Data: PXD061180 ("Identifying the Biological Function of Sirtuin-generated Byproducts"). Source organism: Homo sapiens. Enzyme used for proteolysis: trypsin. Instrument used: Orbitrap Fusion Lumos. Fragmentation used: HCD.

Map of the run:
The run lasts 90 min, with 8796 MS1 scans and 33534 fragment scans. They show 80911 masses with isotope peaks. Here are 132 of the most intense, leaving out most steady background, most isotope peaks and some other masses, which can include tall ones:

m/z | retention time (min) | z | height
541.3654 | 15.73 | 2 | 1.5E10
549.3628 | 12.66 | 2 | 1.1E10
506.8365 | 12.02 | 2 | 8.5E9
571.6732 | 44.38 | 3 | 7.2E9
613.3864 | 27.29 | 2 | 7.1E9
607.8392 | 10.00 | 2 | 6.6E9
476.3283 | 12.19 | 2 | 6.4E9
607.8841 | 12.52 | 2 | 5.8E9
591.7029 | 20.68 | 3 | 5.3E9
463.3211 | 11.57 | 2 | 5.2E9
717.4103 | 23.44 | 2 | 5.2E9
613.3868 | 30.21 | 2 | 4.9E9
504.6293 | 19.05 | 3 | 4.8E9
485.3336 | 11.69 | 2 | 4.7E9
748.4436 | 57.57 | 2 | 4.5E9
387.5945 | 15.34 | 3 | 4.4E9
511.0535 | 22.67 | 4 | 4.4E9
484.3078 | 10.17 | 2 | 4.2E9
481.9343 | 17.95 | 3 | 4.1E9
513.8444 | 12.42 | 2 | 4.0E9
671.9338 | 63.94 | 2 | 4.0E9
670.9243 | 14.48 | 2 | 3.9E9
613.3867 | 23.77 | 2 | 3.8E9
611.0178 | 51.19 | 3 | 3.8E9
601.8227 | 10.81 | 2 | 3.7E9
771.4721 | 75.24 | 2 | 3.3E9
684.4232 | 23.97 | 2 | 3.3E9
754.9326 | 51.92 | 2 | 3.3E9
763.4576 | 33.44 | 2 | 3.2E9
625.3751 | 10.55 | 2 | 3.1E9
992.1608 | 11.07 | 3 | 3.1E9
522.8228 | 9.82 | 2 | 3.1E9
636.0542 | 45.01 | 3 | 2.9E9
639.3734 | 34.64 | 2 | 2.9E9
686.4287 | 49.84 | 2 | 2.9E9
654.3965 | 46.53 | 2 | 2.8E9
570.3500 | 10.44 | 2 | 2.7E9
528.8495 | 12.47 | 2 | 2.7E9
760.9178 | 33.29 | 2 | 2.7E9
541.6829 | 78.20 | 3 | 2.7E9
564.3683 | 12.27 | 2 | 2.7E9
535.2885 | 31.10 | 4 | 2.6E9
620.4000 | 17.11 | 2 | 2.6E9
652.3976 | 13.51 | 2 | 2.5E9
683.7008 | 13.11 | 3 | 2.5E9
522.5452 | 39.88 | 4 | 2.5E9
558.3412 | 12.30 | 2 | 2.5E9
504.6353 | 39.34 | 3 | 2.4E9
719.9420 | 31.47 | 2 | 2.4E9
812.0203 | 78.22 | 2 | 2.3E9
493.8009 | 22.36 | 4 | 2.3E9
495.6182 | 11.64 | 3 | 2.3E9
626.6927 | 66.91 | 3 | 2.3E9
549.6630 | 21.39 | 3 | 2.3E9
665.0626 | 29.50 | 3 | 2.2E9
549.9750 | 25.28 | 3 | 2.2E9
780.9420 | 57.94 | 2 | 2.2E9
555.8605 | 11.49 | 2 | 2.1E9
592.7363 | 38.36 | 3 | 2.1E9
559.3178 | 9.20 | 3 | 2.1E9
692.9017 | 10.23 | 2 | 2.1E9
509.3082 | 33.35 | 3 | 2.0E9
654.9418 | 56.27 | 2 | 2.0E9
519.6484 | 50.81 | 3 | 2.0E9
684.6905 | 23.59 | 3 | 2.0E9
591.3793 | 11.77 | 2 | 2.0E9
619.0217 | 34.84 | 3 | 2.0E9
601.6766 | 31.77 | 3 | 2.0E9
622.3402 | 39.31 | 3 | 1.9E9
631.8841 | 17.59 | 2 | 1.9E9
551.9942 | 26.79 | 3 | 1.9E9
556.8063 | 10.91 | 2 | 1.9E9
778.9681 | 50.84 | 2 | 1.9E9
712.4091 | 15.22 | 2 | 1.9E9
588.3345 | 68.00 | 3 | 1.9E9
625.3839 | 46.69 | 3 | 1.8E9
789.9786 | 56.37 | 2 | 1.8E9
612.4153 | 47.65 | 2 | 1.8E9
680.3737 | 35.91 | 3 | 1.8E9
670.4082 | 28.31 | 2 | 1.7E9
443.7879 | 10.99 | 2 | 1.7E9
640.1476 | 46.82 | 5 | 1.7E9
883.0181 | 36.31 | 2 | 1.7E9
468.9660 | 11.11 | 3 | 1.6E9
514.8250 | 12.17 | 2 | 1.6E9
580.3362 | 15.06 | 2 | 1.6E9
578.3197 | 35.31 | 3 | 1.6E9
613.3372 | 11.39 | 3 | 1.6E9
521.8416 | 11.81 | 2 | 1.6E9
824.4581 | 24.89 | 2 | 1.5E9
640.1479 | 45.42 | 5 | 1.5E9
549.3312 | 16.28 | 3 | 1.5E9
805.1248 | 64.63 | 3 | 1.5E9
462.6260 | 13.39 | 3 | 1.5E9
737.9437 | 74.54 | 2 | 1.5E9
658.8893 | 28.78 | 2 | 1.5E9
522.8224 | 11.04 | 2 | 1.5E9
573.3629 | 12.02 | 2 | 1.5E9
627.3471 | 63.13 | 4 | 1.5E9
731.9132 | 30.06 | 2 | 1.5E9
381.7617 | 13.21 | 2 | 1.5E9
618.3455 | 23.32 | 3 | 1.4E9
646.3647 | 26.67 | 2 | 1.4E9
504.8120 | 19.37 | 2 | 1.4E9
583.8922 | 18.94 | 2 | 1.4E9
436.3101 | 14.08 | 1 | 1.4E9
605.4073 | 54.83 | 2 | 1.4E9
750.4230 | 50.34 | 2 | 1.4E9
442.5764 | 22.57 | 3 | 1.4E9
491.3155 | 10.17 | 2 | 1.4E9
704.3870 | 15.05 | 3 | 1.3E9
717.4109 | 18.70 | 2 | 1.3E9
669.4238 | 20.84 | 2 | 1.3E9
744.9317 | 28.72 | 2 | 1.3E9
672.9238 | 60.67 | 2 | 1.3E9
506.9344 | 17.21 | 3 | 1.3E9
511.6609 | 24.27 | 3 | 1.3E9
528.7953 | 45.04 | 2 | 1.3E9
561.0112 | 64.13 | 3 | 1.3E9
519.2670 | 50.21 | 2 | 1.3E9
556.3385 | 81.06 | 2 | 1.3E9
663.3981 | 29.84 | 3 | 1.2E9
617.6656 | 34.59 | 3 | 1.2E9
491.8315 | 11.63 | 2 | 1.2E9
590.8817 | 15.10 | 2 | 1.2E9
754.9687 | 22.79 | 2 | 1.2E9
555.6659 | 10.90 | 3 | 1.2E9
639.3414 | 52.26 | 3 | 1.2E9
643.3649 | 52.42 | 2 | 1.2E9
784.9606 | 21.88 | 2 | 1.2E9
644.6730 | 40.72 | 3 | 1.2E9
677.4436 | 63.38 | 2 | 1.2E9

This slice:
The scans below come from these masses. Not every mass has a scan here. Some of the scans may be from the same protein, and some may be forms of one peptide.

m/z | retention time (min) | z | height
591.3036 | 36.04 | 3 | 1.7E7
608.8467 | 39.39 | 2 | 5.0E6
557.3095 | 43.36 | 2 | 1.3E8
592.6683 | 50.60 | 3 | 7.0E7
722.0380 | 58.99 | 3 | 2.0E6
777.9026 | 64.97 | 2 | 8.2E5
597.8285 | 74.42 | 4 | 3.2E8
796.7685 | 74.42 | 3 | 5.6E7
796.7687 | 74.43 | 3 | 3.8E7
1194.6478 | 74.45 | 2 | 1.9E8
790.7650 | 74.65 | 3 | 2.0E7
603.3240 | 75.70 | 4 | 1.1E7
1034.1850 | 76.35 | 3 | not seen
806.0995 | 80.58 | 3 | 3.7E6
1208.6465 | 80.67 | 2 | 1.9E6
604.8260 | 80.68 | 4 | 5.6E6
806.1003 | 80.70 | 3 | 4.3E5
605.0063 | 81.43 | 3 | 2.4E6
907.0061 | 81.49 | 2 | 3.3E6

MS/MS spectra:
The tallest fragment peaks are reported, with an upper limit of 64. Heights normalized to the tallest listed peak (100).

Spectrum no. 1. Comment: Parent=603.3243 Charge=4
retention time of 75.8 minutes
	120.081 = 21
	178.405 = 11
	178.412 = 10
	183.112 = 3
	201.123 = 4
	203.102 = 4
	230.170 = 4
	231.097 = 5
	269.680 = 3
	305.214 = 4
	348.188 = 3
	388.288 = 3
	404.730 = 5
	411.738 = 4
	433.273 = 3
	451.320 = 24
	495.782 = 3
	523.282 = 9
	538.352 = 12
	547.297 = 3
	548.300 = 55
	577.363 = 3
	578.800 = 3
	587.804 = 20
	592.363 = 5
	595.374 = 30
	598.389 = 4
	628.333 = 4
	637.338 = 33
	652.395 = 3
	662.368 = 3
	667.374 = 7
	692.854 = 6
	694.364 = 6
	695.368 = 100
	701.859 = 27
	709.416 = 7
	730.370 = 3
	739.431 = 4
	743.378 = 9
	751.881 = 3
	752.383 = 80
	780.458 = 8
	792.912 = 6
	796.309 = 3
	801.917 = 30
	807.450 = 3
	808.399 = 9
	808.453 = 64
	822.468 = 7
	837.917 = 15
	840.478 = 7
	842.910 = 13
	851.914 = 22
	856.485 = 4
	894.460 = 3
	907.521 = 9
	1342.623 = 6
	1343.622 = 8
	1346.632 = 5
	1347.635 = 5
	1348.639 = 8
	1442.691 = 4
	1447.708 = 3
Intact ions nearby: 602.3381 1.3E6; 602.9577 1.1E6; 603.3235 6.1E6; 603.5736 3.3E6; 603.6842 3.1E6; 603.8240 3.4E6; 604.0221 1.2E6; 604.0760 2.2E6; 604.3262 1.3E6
Top hit: (+304.21)-GADFLVTEVENGGSLGSK(+304.21) + a sodium ion in place of a proton (+21.982 Da) (site open) (confidence 0.90)
Source protein: Pyruvate kinase PKM (PKM, P14618)
Peak labels:
ion	m/z
b4	695.368
y12++	752.383
b5	808.453
b3	548.300
y10++	637.338
y13++	801.917
y3	595.374
y11++	701.859
y1	451.320
imm F	120.081
y9++	587.804
y2	538.352
y12-H2O++	743.378
b6	907.521
a5	780.458
a4	667.374
y13-H2O++	792.912
y11-H2O++	692.854
TE internal	231.097
whole tag	305.214
TE-CO internal	203.102
y10-H2O++	628.333
VT internal	201.123
b2	433.273
y2++	269.680
y3-H2O	577.363
y9-H2O++	578.800
VT-H2O internal	183.112

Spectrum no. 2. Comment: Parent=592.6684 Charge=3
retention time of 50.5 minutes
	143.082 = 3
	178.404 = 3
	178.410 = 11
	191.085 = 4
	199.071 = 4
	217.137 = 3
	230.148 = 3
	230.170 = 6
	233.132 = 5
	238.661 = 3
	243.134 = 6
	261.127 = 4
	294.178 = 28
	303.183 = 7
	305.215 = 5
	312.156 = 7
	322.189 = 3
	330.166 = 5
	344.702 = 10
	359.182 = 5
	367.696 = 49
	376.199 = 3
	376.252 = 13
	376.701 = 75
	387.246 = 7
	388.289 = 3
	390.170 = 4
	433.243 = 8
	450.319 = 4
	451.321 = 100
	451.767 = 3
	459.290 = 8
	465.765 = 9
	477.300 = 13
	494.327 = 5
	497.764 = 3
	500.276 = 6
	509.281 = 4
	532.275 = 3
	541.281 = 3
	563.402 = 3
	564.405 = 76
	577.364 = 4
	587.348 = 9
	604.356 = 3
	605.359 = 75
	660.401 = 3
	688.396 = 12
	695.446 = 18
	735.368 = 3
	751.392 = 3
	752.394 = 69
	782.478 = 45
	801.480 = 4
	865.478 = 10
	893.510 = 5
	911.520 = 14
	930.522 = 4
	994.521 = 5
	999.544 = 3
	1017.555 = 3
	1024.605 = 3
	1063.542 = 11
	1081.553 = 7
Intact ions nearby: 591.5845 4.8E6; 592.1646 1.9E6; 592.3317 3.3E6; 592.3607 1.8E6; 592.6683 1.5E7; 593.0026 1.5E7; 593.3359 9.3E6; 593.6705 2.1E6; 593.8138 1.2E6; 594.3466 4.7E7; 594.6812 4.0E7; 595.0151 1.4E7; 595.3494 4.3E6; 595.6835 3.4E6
Top hit: (+304.21)-ATQM(+15.99)LESMIK(+304.21) (confidence 0.99)
Source protein: Pyruvate kinase PKM (PKM, P14618)
Peak labels:
ion	m/z
y1	451.321
y2	564.405
b3	605.359
b4	752.394
y4	782.478
y3	695.446
y5	911.520
b1	376.252
b2	477.300
b4-CH4SO	688.396
b7-H2O	1063.542
b5	865.478
b3-H2O	587.348
b2-H2O	459.290
LES-H2O internal	312.156
b7	1081.553
LE internal	243.134
whole tag	305.215
b6	994.521
M(+15.99)L-CO internal	233.132
y5-H2O	893.510
LES internal	330.166
M(+15.99)L internal	261.127
a3	577.364
M(+15.99)LE internal	390.170
b6-CH4SO	930.522
b5-CH4SO	801.480
b4-NH3	735.368
y6	1024.605
b7-CH4SO	1017.555

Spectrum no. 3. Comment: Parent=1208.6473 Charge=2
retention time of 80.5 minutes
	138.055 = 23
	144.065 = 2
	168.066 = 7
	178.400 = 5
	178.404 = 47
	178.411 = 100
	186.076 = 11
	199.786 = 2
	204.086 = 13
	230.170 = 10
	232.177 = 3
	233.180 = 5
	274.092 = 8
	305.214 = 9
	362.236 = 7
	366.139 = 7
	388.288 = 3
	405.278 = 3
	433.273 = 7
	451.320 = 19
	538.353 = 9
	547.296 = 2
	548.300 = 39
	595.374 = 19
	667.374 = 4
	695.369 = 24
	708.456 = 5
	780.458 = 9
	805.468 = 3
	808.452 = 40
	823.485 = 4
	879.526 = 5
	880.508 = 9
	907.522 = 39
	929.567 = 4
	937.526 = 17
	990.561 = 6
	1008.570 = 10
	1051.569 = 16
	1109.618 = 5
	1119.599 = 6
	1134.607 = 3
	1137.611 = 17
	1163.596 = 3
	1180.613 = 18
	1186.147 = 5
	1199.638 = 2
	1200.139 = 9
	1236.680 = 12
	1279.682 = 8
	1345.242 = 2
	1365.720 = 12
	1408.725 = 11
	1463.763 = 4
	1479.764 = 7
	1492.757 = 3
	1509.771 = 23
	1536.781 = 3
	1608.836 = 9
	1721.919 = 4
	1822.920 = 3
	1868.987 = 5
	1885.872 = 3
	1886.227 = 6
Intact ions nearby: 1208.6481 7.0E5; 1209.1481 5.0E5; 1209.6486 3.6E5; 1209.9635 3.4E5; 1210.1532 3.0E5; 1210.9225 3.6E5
Relative to scan 1, this peptide measures about 6.01 Da heavier. Recurring here: that scan's b2, b3, b4, b5, b6, y1, y2 and y3.
Top hit: (+304.21)-GADFLVTEVENGGS(+27.99)LGSK(+304.21) (confidence 0.90)
Source protein: Pyruvate kinase PKM (PKM, P14618)
Peak labels:
ion	m/z
b5	808.452
b6	907.522
b3	548.300
b4	695.369
y12	1509.771
y1	451.320
y3	595.374
y9	1180.613
b8	1137.611
y7	937.526
y8	1051.569
b10	1365.720
b9	1236.680
y11	1408.725
b7	1008.570
whole tag	305.214
y2	538.353
a5	780.458
y13	1608.836
p-NH3++	1200.139
y6	880.508
y10	1279.682
b1	362.236
b2	433.273
b11	1479.764
b8-H2O	1119.599
b7-H2O	990.561
y4	708.456
y15	1868.987
a8	1109.618
a6	879.526
y5	823.485
a4	667.374
y14	1721.919
b12	1536.781
y9-NH3	1163.596
y12-NH3	1492.757
a2	405.278
y5-H2O	805.468
p-H2O++	1199.638

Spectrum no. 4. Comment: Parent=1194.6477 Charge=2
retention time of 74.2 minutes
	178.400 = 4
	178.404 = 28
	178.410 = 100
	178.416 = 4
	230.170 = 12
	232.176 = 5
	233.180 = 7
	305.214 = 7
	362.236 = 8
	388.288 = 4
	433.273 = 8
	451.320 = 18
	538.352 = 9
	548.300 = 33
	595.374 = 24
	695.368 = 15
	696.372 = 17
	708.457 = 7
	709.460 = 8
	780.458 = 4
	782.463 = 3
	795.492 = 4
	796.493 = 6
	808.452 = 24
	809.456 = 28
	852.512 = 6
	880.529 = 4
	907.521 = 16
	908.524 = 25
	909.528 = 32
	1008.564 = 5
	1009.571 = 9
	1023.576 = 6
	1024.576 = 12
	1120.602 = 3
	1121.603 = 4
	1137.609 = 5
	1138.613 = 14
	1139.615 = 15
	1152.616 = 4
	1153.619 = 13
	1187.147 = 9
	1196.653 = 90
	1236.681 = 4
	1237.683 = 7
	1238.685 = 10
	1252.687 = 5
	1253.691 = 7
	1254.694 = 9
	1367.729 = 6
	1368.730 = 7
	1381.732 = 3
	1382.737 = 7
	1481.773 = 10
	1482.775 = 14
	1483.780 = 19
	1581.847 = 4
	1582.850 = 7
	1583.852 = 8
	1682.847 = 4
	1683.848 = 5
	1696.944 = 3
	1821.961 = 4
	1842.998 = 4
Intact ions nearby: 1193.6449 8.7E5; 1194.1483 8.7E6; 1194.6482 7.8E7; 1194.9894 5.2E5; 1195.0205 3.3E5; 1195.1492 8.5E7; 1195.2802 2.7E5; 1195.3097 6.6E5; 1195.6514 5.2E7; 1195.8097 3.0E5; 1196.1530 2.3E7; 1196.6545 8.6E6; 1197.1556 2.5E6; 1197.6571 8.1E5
Against scan 1, this peptide measures about 21.99 Da lighter. Shared peaks include scan 1's b2, b3, b4, b5, b6, y1, y2 and y3.
Top hit: (+304.21)-GADFLVTEVENGGSLGSK(+304.21) (confidence 0.99)
Source protein: Pyruvate kinase PKM (PKM, P14618)
Peak labels:
ion	m/z
b3	548.300
y7	909.528
b5	808.452
y3	595.374
y12 13C2	1483.780
y1	451.320
b6	907.521
b4	695.368
y12 13C	1482.775
y12	1481.773
y2	538.352
b1	362.236
b2	433.273
y4	708.457
whole tag	305.214
y8	1023.576
y6	852.512
b8	1137.609
b7	1008.564
y5	795.492
a5	780.458
b9	1236.681
y9	1152.616

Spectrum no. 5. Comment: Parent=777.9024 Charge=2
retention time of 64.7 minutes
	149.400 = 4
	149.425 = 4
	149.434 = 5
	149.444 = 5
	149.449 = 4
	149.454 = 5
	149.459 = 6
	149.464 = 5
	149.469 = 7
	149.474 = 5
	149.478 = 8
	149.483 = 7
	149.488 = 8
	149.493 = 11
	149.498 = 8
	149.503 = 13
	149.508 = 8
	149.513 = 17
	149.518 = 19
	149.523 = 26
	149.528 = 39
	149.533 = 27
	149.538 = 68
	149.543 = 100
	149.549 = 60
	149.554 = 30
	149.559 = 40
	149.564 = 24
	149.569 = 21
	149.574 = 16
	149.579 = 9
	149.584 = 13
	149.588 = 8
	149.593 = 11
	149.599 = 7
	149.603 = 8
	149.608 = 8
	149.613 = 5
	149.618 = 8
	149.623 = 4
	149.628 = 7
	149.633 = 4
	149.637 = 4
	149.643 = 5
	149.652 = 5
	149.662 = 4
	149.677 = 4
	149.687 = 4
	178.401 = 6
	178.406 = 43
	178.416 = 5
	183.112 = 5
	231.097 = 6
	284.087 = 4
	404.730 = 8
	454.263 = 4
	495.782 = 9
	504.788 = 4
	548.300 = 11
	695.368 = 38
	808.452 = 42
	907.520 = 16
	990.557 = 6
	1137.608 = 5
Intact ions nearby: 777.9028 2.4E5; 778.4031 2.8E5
Against scan 4, the neutral mass is about 833.49 Da lighter. Recurring here: scan 4's b3, b4, b5, b6 and b8.
Top hit: (+304.21)-GADFLVTEVENG (confidence 0.70); or anything else (confidence 0.30)
Source protein: Pyruvate kinase PKM (PKM, P14618), if the peptide is right
Peak labels:
ion	m/z
b5	808.452
b4	695.368
b6	907.520
b3	548.300
b7-H2O	990.557
b8	1137.608

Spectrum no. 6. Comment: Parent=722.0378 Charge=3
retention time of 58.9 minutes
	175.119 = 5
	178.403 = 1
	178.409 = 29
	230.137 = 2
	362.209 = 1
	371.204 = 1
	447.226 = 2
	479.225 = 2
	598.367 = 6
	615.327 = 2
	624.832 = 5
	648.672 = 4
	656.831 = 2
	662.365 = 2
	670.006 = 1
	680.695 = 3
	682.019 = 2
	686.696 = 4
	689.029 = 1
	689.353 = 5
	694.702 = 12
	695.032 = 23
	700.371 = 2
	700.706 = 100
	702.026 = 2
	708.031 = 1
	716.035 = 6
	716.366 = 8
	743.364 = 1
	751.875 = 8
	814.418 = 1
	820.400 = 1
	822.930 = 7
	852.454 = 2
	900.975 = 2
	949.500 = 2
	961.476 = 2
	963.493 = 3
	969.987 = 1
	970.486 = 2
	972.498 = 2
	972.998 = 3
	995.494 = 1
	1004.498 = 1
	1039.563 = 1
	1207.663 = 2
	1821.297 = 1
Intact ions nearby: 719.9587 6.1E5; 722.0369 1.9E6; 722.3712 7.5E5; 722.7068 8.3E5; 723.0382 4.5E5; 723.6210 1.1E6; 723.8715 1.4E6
Top hit: (+304.21)-RFDEILEASDGIM(+15.99)VAR + a sodium ion in place of a proton (+21.982 Da) (site open) (confidence 0.35); or anything else (confidence 0.65)
Source protein: Pyruvate kinase PKM (PKM, P14618), if the peptide is right
Peak labels:
ion	m/z
p-CH4SO+++	700.706
p-NH3+++	716.366
b10++	751.875
y6-CH4SO	598.367
p-H2O+++	716.035
y12-CH4SO++	624.832
y1	175.119
y9-CH4SO++	447.226
y6	662.365
b4	852.454
y9++	479.225
b7	1207.663
y12++	656.831
b3++	362.209
b10-NH3++	743.364
b15++	995.494

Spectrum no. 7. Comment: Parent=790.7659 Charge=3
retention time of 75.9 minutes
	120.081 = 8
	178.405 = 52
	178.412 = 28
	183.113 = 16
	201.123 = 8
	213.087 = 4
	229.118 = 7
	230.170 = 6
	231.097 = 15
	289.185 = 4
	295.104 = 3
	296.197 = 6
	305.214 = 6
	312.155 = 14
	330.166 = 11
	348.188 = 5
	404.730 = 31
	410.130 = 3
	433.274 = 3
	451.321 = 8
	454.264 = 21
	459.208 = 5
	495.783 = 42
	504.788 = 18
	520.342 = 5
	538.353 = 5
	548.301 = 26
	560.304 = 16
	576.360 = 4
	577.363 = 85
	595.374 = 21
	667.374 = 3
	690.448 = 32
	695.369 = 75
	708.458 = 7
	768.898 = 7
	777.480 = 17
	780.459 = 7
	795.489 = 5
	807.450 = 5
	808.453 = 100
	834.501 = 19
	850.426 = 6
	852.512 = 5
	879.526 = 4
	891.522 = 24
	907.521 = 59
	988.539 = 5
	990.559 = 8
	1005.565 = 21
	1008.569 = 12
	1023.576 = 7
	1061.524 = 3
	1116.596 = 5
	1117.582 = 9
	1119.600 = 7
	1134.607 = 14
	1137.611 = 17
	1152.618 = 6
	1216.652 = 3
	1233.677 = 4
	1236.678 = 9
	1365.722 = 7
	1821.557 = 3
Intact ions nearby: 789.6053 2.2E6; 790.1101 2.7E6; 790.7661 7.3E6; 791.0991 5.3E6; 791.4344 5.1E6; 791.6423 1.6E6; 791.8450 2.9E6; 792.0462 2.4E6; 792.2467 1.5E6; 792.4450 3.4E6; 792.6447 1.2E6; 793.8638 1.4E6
Top hit: no confident match

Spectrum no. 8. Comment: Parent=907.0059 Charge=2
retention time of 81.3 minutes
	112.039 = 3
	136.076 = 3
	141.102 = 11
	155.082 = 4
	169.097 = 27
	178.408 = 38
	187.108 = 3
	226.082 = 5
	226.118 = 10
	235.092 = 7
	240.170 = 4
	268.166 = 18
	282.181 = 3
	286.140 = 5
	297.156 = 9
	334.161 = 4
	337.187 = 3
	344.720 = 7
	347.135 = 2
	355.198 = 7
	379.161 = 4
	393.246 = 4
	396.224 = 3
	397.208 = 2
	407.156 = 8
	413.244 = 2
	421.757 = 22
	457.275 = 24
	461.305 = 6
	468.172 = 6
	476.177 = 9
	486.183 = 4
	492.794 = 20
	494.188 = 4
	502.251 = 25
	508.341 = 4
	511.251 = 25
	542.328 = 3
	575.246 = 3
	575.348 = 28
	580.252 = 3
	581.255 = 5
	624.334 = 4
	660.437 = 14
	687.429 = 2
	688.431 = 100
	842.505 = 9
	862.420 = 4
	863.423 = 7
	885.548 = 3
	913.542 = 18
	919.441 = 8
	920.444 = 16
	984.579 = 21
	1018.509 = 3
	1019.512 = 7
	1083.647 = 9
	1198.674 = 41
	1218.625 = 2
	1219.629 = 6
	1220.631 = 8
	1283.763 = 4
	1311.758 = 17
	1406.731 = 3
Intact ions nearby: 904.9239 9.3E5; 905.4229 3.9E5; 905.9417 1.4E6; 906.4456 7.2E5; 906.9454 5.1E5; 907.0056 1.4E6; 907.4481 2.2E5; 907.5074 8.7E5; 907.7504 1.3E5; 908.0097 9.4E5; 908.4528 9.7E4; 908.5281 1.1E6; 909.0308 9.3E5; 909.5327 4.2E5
Top hit: (+304.21)-GVNLPGAAVDLPAVSE (confidence 0.99)
Source protein: Pyruvate kinase PKM (PKM, P14618)
Peak labels:
ion	m/z
b4	688.431
b10	1198.674
b3	575.348
PA internal	169.097
PGAAVD internal	511.251
y5	502.251
b8	984.579
LPG internal	268.166
b7	913.542
b11	1311.758
a4	660.437
PA-CO internal	141.102
PGA internal	226.118
PGAA internal	297.156
b6	842.505
b9	1083.647
y2	235.092
PAVS internal	355.198
b2	461.305
AVD internal	286.140
y3	334.161
PG internal	155.082
a11	1283.763
VS internal	187.108
a7	885.548
LPA internal	282.181
PGAAV internal	396.224
DLPA internal	397.208

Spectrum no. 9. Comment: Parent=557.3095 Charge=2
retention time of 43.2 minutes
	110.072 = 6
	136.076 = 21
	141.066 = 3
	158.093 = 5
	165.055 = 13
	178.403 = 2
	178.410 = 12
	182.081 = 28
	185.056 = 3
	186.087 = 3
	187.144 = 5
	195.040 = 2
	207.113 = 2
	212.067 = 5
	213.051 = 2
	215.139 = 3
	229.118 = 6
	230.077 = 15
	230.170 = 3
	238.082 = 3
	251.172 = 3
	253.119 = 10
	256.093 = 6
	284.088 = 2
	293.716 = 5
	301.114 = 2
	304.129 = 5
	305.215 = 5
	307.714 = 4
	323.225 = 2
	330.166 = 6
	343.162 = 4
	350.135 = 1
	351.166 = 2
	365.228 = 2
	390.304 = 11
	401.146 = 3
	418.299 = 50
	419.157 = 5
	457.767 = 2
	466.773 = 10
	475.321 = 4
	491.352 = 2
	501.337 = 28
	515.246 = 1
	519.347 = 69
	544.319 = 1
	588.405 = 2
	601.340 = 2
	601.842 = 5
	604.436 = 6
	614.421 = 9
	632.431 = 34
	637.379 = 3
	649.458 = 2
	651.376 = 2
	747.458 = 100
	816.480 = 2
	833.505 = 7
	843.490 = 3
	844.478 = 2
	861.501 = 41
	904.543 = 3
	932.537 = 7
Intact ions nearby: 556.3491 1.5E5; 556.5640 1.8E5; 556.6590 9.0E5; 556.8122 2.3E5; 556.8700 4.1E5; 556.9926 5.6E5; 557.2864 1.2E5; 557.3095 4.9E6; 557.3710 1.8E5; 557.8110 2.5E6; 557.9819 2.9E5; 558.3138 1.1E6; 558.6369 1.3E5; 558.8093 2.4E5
Top hit: (+304.21)-ITLDNAY (confidence 0.99)
Source protein: Pyruvate kinase PKM (PKM, P14618)
Peak labels:
ion	m/z
b4	747.458
b2	519.347
b1	418.299
b5	861.501
b3	632.431
b2-H2O	501.337
y1	182.081
imm Y	136.076
DN internal	230.077
a1	390.304
y2	253.119
b3-H2O	614.421
a5	833.505
b6	932.537
LD internal	229.118
a3	604.436
TLD internal	330.166
whole tag	305.215
TL-CO internal	187.144
NA-CO internal	158.093
LDN internal	343.162
b5-H2O	843.490
TL internal	215.139
a6	904.543
NA internal	186.087
DNA internal	301.114
b5-NH3	844.478
a2	491.352
y3-NH3	350.135

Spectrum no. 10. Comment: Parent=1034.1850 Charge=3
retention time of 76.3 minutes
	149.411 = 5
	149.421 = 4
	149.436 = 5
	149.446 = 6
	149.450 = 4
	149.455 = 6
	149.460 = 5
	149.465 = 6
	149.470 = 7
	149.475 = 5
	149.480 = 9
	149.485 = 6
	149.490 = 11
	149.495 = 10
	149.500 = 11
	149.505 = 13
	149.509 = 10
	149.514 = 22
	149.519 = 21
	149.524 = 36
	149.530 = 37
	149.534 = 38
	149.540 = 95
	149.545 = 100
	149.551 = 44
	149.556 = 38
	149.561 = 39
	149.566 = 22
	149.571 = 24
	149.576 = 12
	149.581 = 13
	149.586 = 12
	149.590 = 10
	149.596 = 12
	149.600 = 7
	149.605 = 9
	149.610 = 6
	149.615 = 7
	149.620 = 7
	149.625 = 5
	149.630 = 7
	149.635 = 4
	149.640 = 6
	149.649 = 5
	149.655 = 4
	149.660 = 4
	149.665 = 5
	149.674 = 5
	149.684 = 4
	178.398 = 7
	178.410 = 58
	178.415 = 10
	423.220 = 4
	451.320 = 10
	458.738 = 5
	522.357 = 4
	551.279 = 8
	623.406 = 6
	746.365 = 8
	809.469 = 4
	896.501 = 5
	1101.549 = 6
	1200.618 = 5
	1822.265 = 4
Top hit: (+304.21)-AEGSD(-18.01)VANAVLDGADC(+57.02)IM(+15.99)LSGETAK(+304.21) (confidence 0.15); or (+304.21)-AEGS(-18.01)DVANAVLDGADC(+57.02)IM(+15.99)LSGETAK(+304.21) (confidence 0.10); or (+304.21)-AE(-18.01)GSDVANAVLDGADC(+57.02)IM(+15.99)LSGETAK(+304.21) (confidence 0.10); or anything else (confidence 0.65)
Source protein: Pyruvate kinase PKM (PKM, P14618), if the peptide is right
Peak labels, assuming the first:
ion	m/z
y1	451.320
b5	746.365
b9	1101.549
y3	623.406
y6	896.501
b10	1200.618
y5	809.469
y2	522.357

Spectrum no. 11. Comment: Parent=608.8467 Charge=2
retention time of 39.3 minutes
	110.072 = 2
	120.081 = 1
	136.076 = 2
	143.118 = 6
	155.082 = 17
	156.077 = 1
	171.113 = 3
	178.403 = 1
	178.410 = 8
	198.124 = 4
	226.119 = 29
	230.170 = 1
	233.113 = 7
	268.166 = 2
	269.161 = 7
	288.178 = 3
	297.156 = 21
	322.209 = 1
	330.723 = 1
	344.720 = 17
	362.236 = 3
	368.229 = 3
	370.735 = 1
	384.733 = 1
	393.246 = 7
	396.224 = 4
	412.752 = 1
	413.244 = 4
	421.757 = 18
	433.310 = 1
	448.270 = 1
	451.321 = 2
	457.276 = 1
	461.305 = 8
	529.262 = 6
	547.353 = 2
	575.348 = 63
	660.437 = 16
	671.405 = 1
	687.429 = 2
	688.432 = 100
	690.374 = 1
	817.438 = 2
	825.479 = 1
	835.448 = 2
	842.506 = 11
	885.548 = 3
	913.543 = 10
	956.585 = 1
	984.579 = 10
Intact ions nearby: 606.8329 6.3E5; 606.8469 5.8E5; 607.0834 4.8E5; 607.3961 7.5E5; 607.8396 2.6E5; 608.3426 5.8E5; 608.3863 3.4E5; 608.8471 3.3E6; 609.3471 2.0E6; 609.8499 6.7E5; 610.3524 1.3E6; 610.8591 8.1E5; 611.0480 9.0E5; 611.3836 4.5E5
Against scan 8, the neutral mass is about 596.32 Da lighter. Shared peaks include that scan's b2, b3, b4, b6, b7 and b8.
Top hit: (+304.21)-GVNLPGAAVD (confidence 0.99)
Source protein: Pyruvate kinase PKM (PKM, P14618)
Peak labels:
ion	m/z
b4	688.432
b3	575.348
PGA internal	226.119
PGAA internal	297.156
PG internal	155.082
a4	660.437
b6	842.506
b7	913.543
b8	984.579
b2	461.305
y2	233.113
y6	529.262
AV-CO internal	143.118
PGAAV internal	396.224
b1	362.236
a7	885.548
AV internal	171.113
a3	547.353
LPG internal	268.166
b4-NH3	671.405
a2	433.310
a8	956.585
b6-NH3	825.479

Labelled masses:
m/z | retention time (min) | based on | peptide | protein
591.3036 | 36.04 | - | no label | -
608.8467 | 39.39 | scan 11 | (+304.21)-GVNLPGAAVD | PKM
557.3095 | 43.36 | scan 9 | (+304.21)-ITLDNAY | PKM
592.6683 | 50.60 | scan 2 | (+304.21)-ATQM(+15.99)LESMIK(+304.21) | PKM
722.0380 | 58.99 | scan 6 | (+304.21)-RFDEILEASDGIM(+15.99)VAR and a sodium ion in place of a proton (+21.982 Da), position not fixed by the fragments (only a guess) | PKM, if the peptide is right
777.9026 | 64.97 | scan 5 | (+304.21)-GADFLVTEVENG (uncertain) | PKM, if the peptide is right
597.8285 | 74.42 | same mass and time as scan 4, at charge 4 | (+304.21)-GADFLVTEVENGGSLGSK(+304.21) | PKM
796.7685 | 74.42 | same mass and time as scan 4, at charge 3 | (+304.21)-GADFLVTEVENGGSLGSK(+304.21) | PKM
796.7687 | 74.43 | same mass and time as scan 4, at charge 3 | (+304.21)-GADFLVTEVENGGSLGSK(+304.21) | PKM
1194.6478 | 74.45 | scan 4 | (+304.21)-GADFLVTEVENGGSLGSK(+304.21) | PKM
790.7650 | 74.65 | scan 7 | no label | -
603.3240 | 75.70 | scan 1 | (+304.21)-GADFLVTEVENGGSLGSK(+304.21) + a sodium ion in place of a proton (+21.982 Da) (site open) | PKM
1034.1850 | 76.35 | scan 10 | (+304.21)-AEGSD(-18.01)VANAVLDGADC(+57.02)IM(+15.99)LSGETAK(+304.21) (only a guess) | PKM, if the peptide is right
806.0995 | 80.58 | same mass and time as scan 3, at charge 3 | (+304.21)-GADFLVTEVENGGS(+27.99)LGSK(+304.21) | PKM
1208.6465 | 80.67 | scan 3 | (+304.21)-GADFLVTEVENGGS(+27.99)LGSK(+304.21) | PKM
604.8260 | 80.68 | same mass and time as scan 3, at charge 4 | (+304.21)-GADFLVTEVENGGS(+27.99)LGSK(+304.21) | PKM
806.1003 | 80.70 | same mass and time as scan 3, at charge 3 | (+304.21)-GADFLVTEVENGGS(+27.99)LGSK(+304.21) | PKM
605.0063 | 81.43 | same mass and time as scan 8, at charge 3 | (+304.21)-GVNLPGAAVDLPAVSE | PKM
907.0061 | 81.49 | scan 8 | (+304.21)-GVNLPGAAVDLPAVSE | PKM

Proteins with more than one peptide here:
- Scans 1, 2, 3, 4, 8, 9 and 11: 5 peptides of Pyruvate kinase PKM (PKM, P14618). These scans cover residues 142-148, 189-206, 208-223 and 327-336 of its 531 residues. Scans 5, 6 and 10 may belong here too.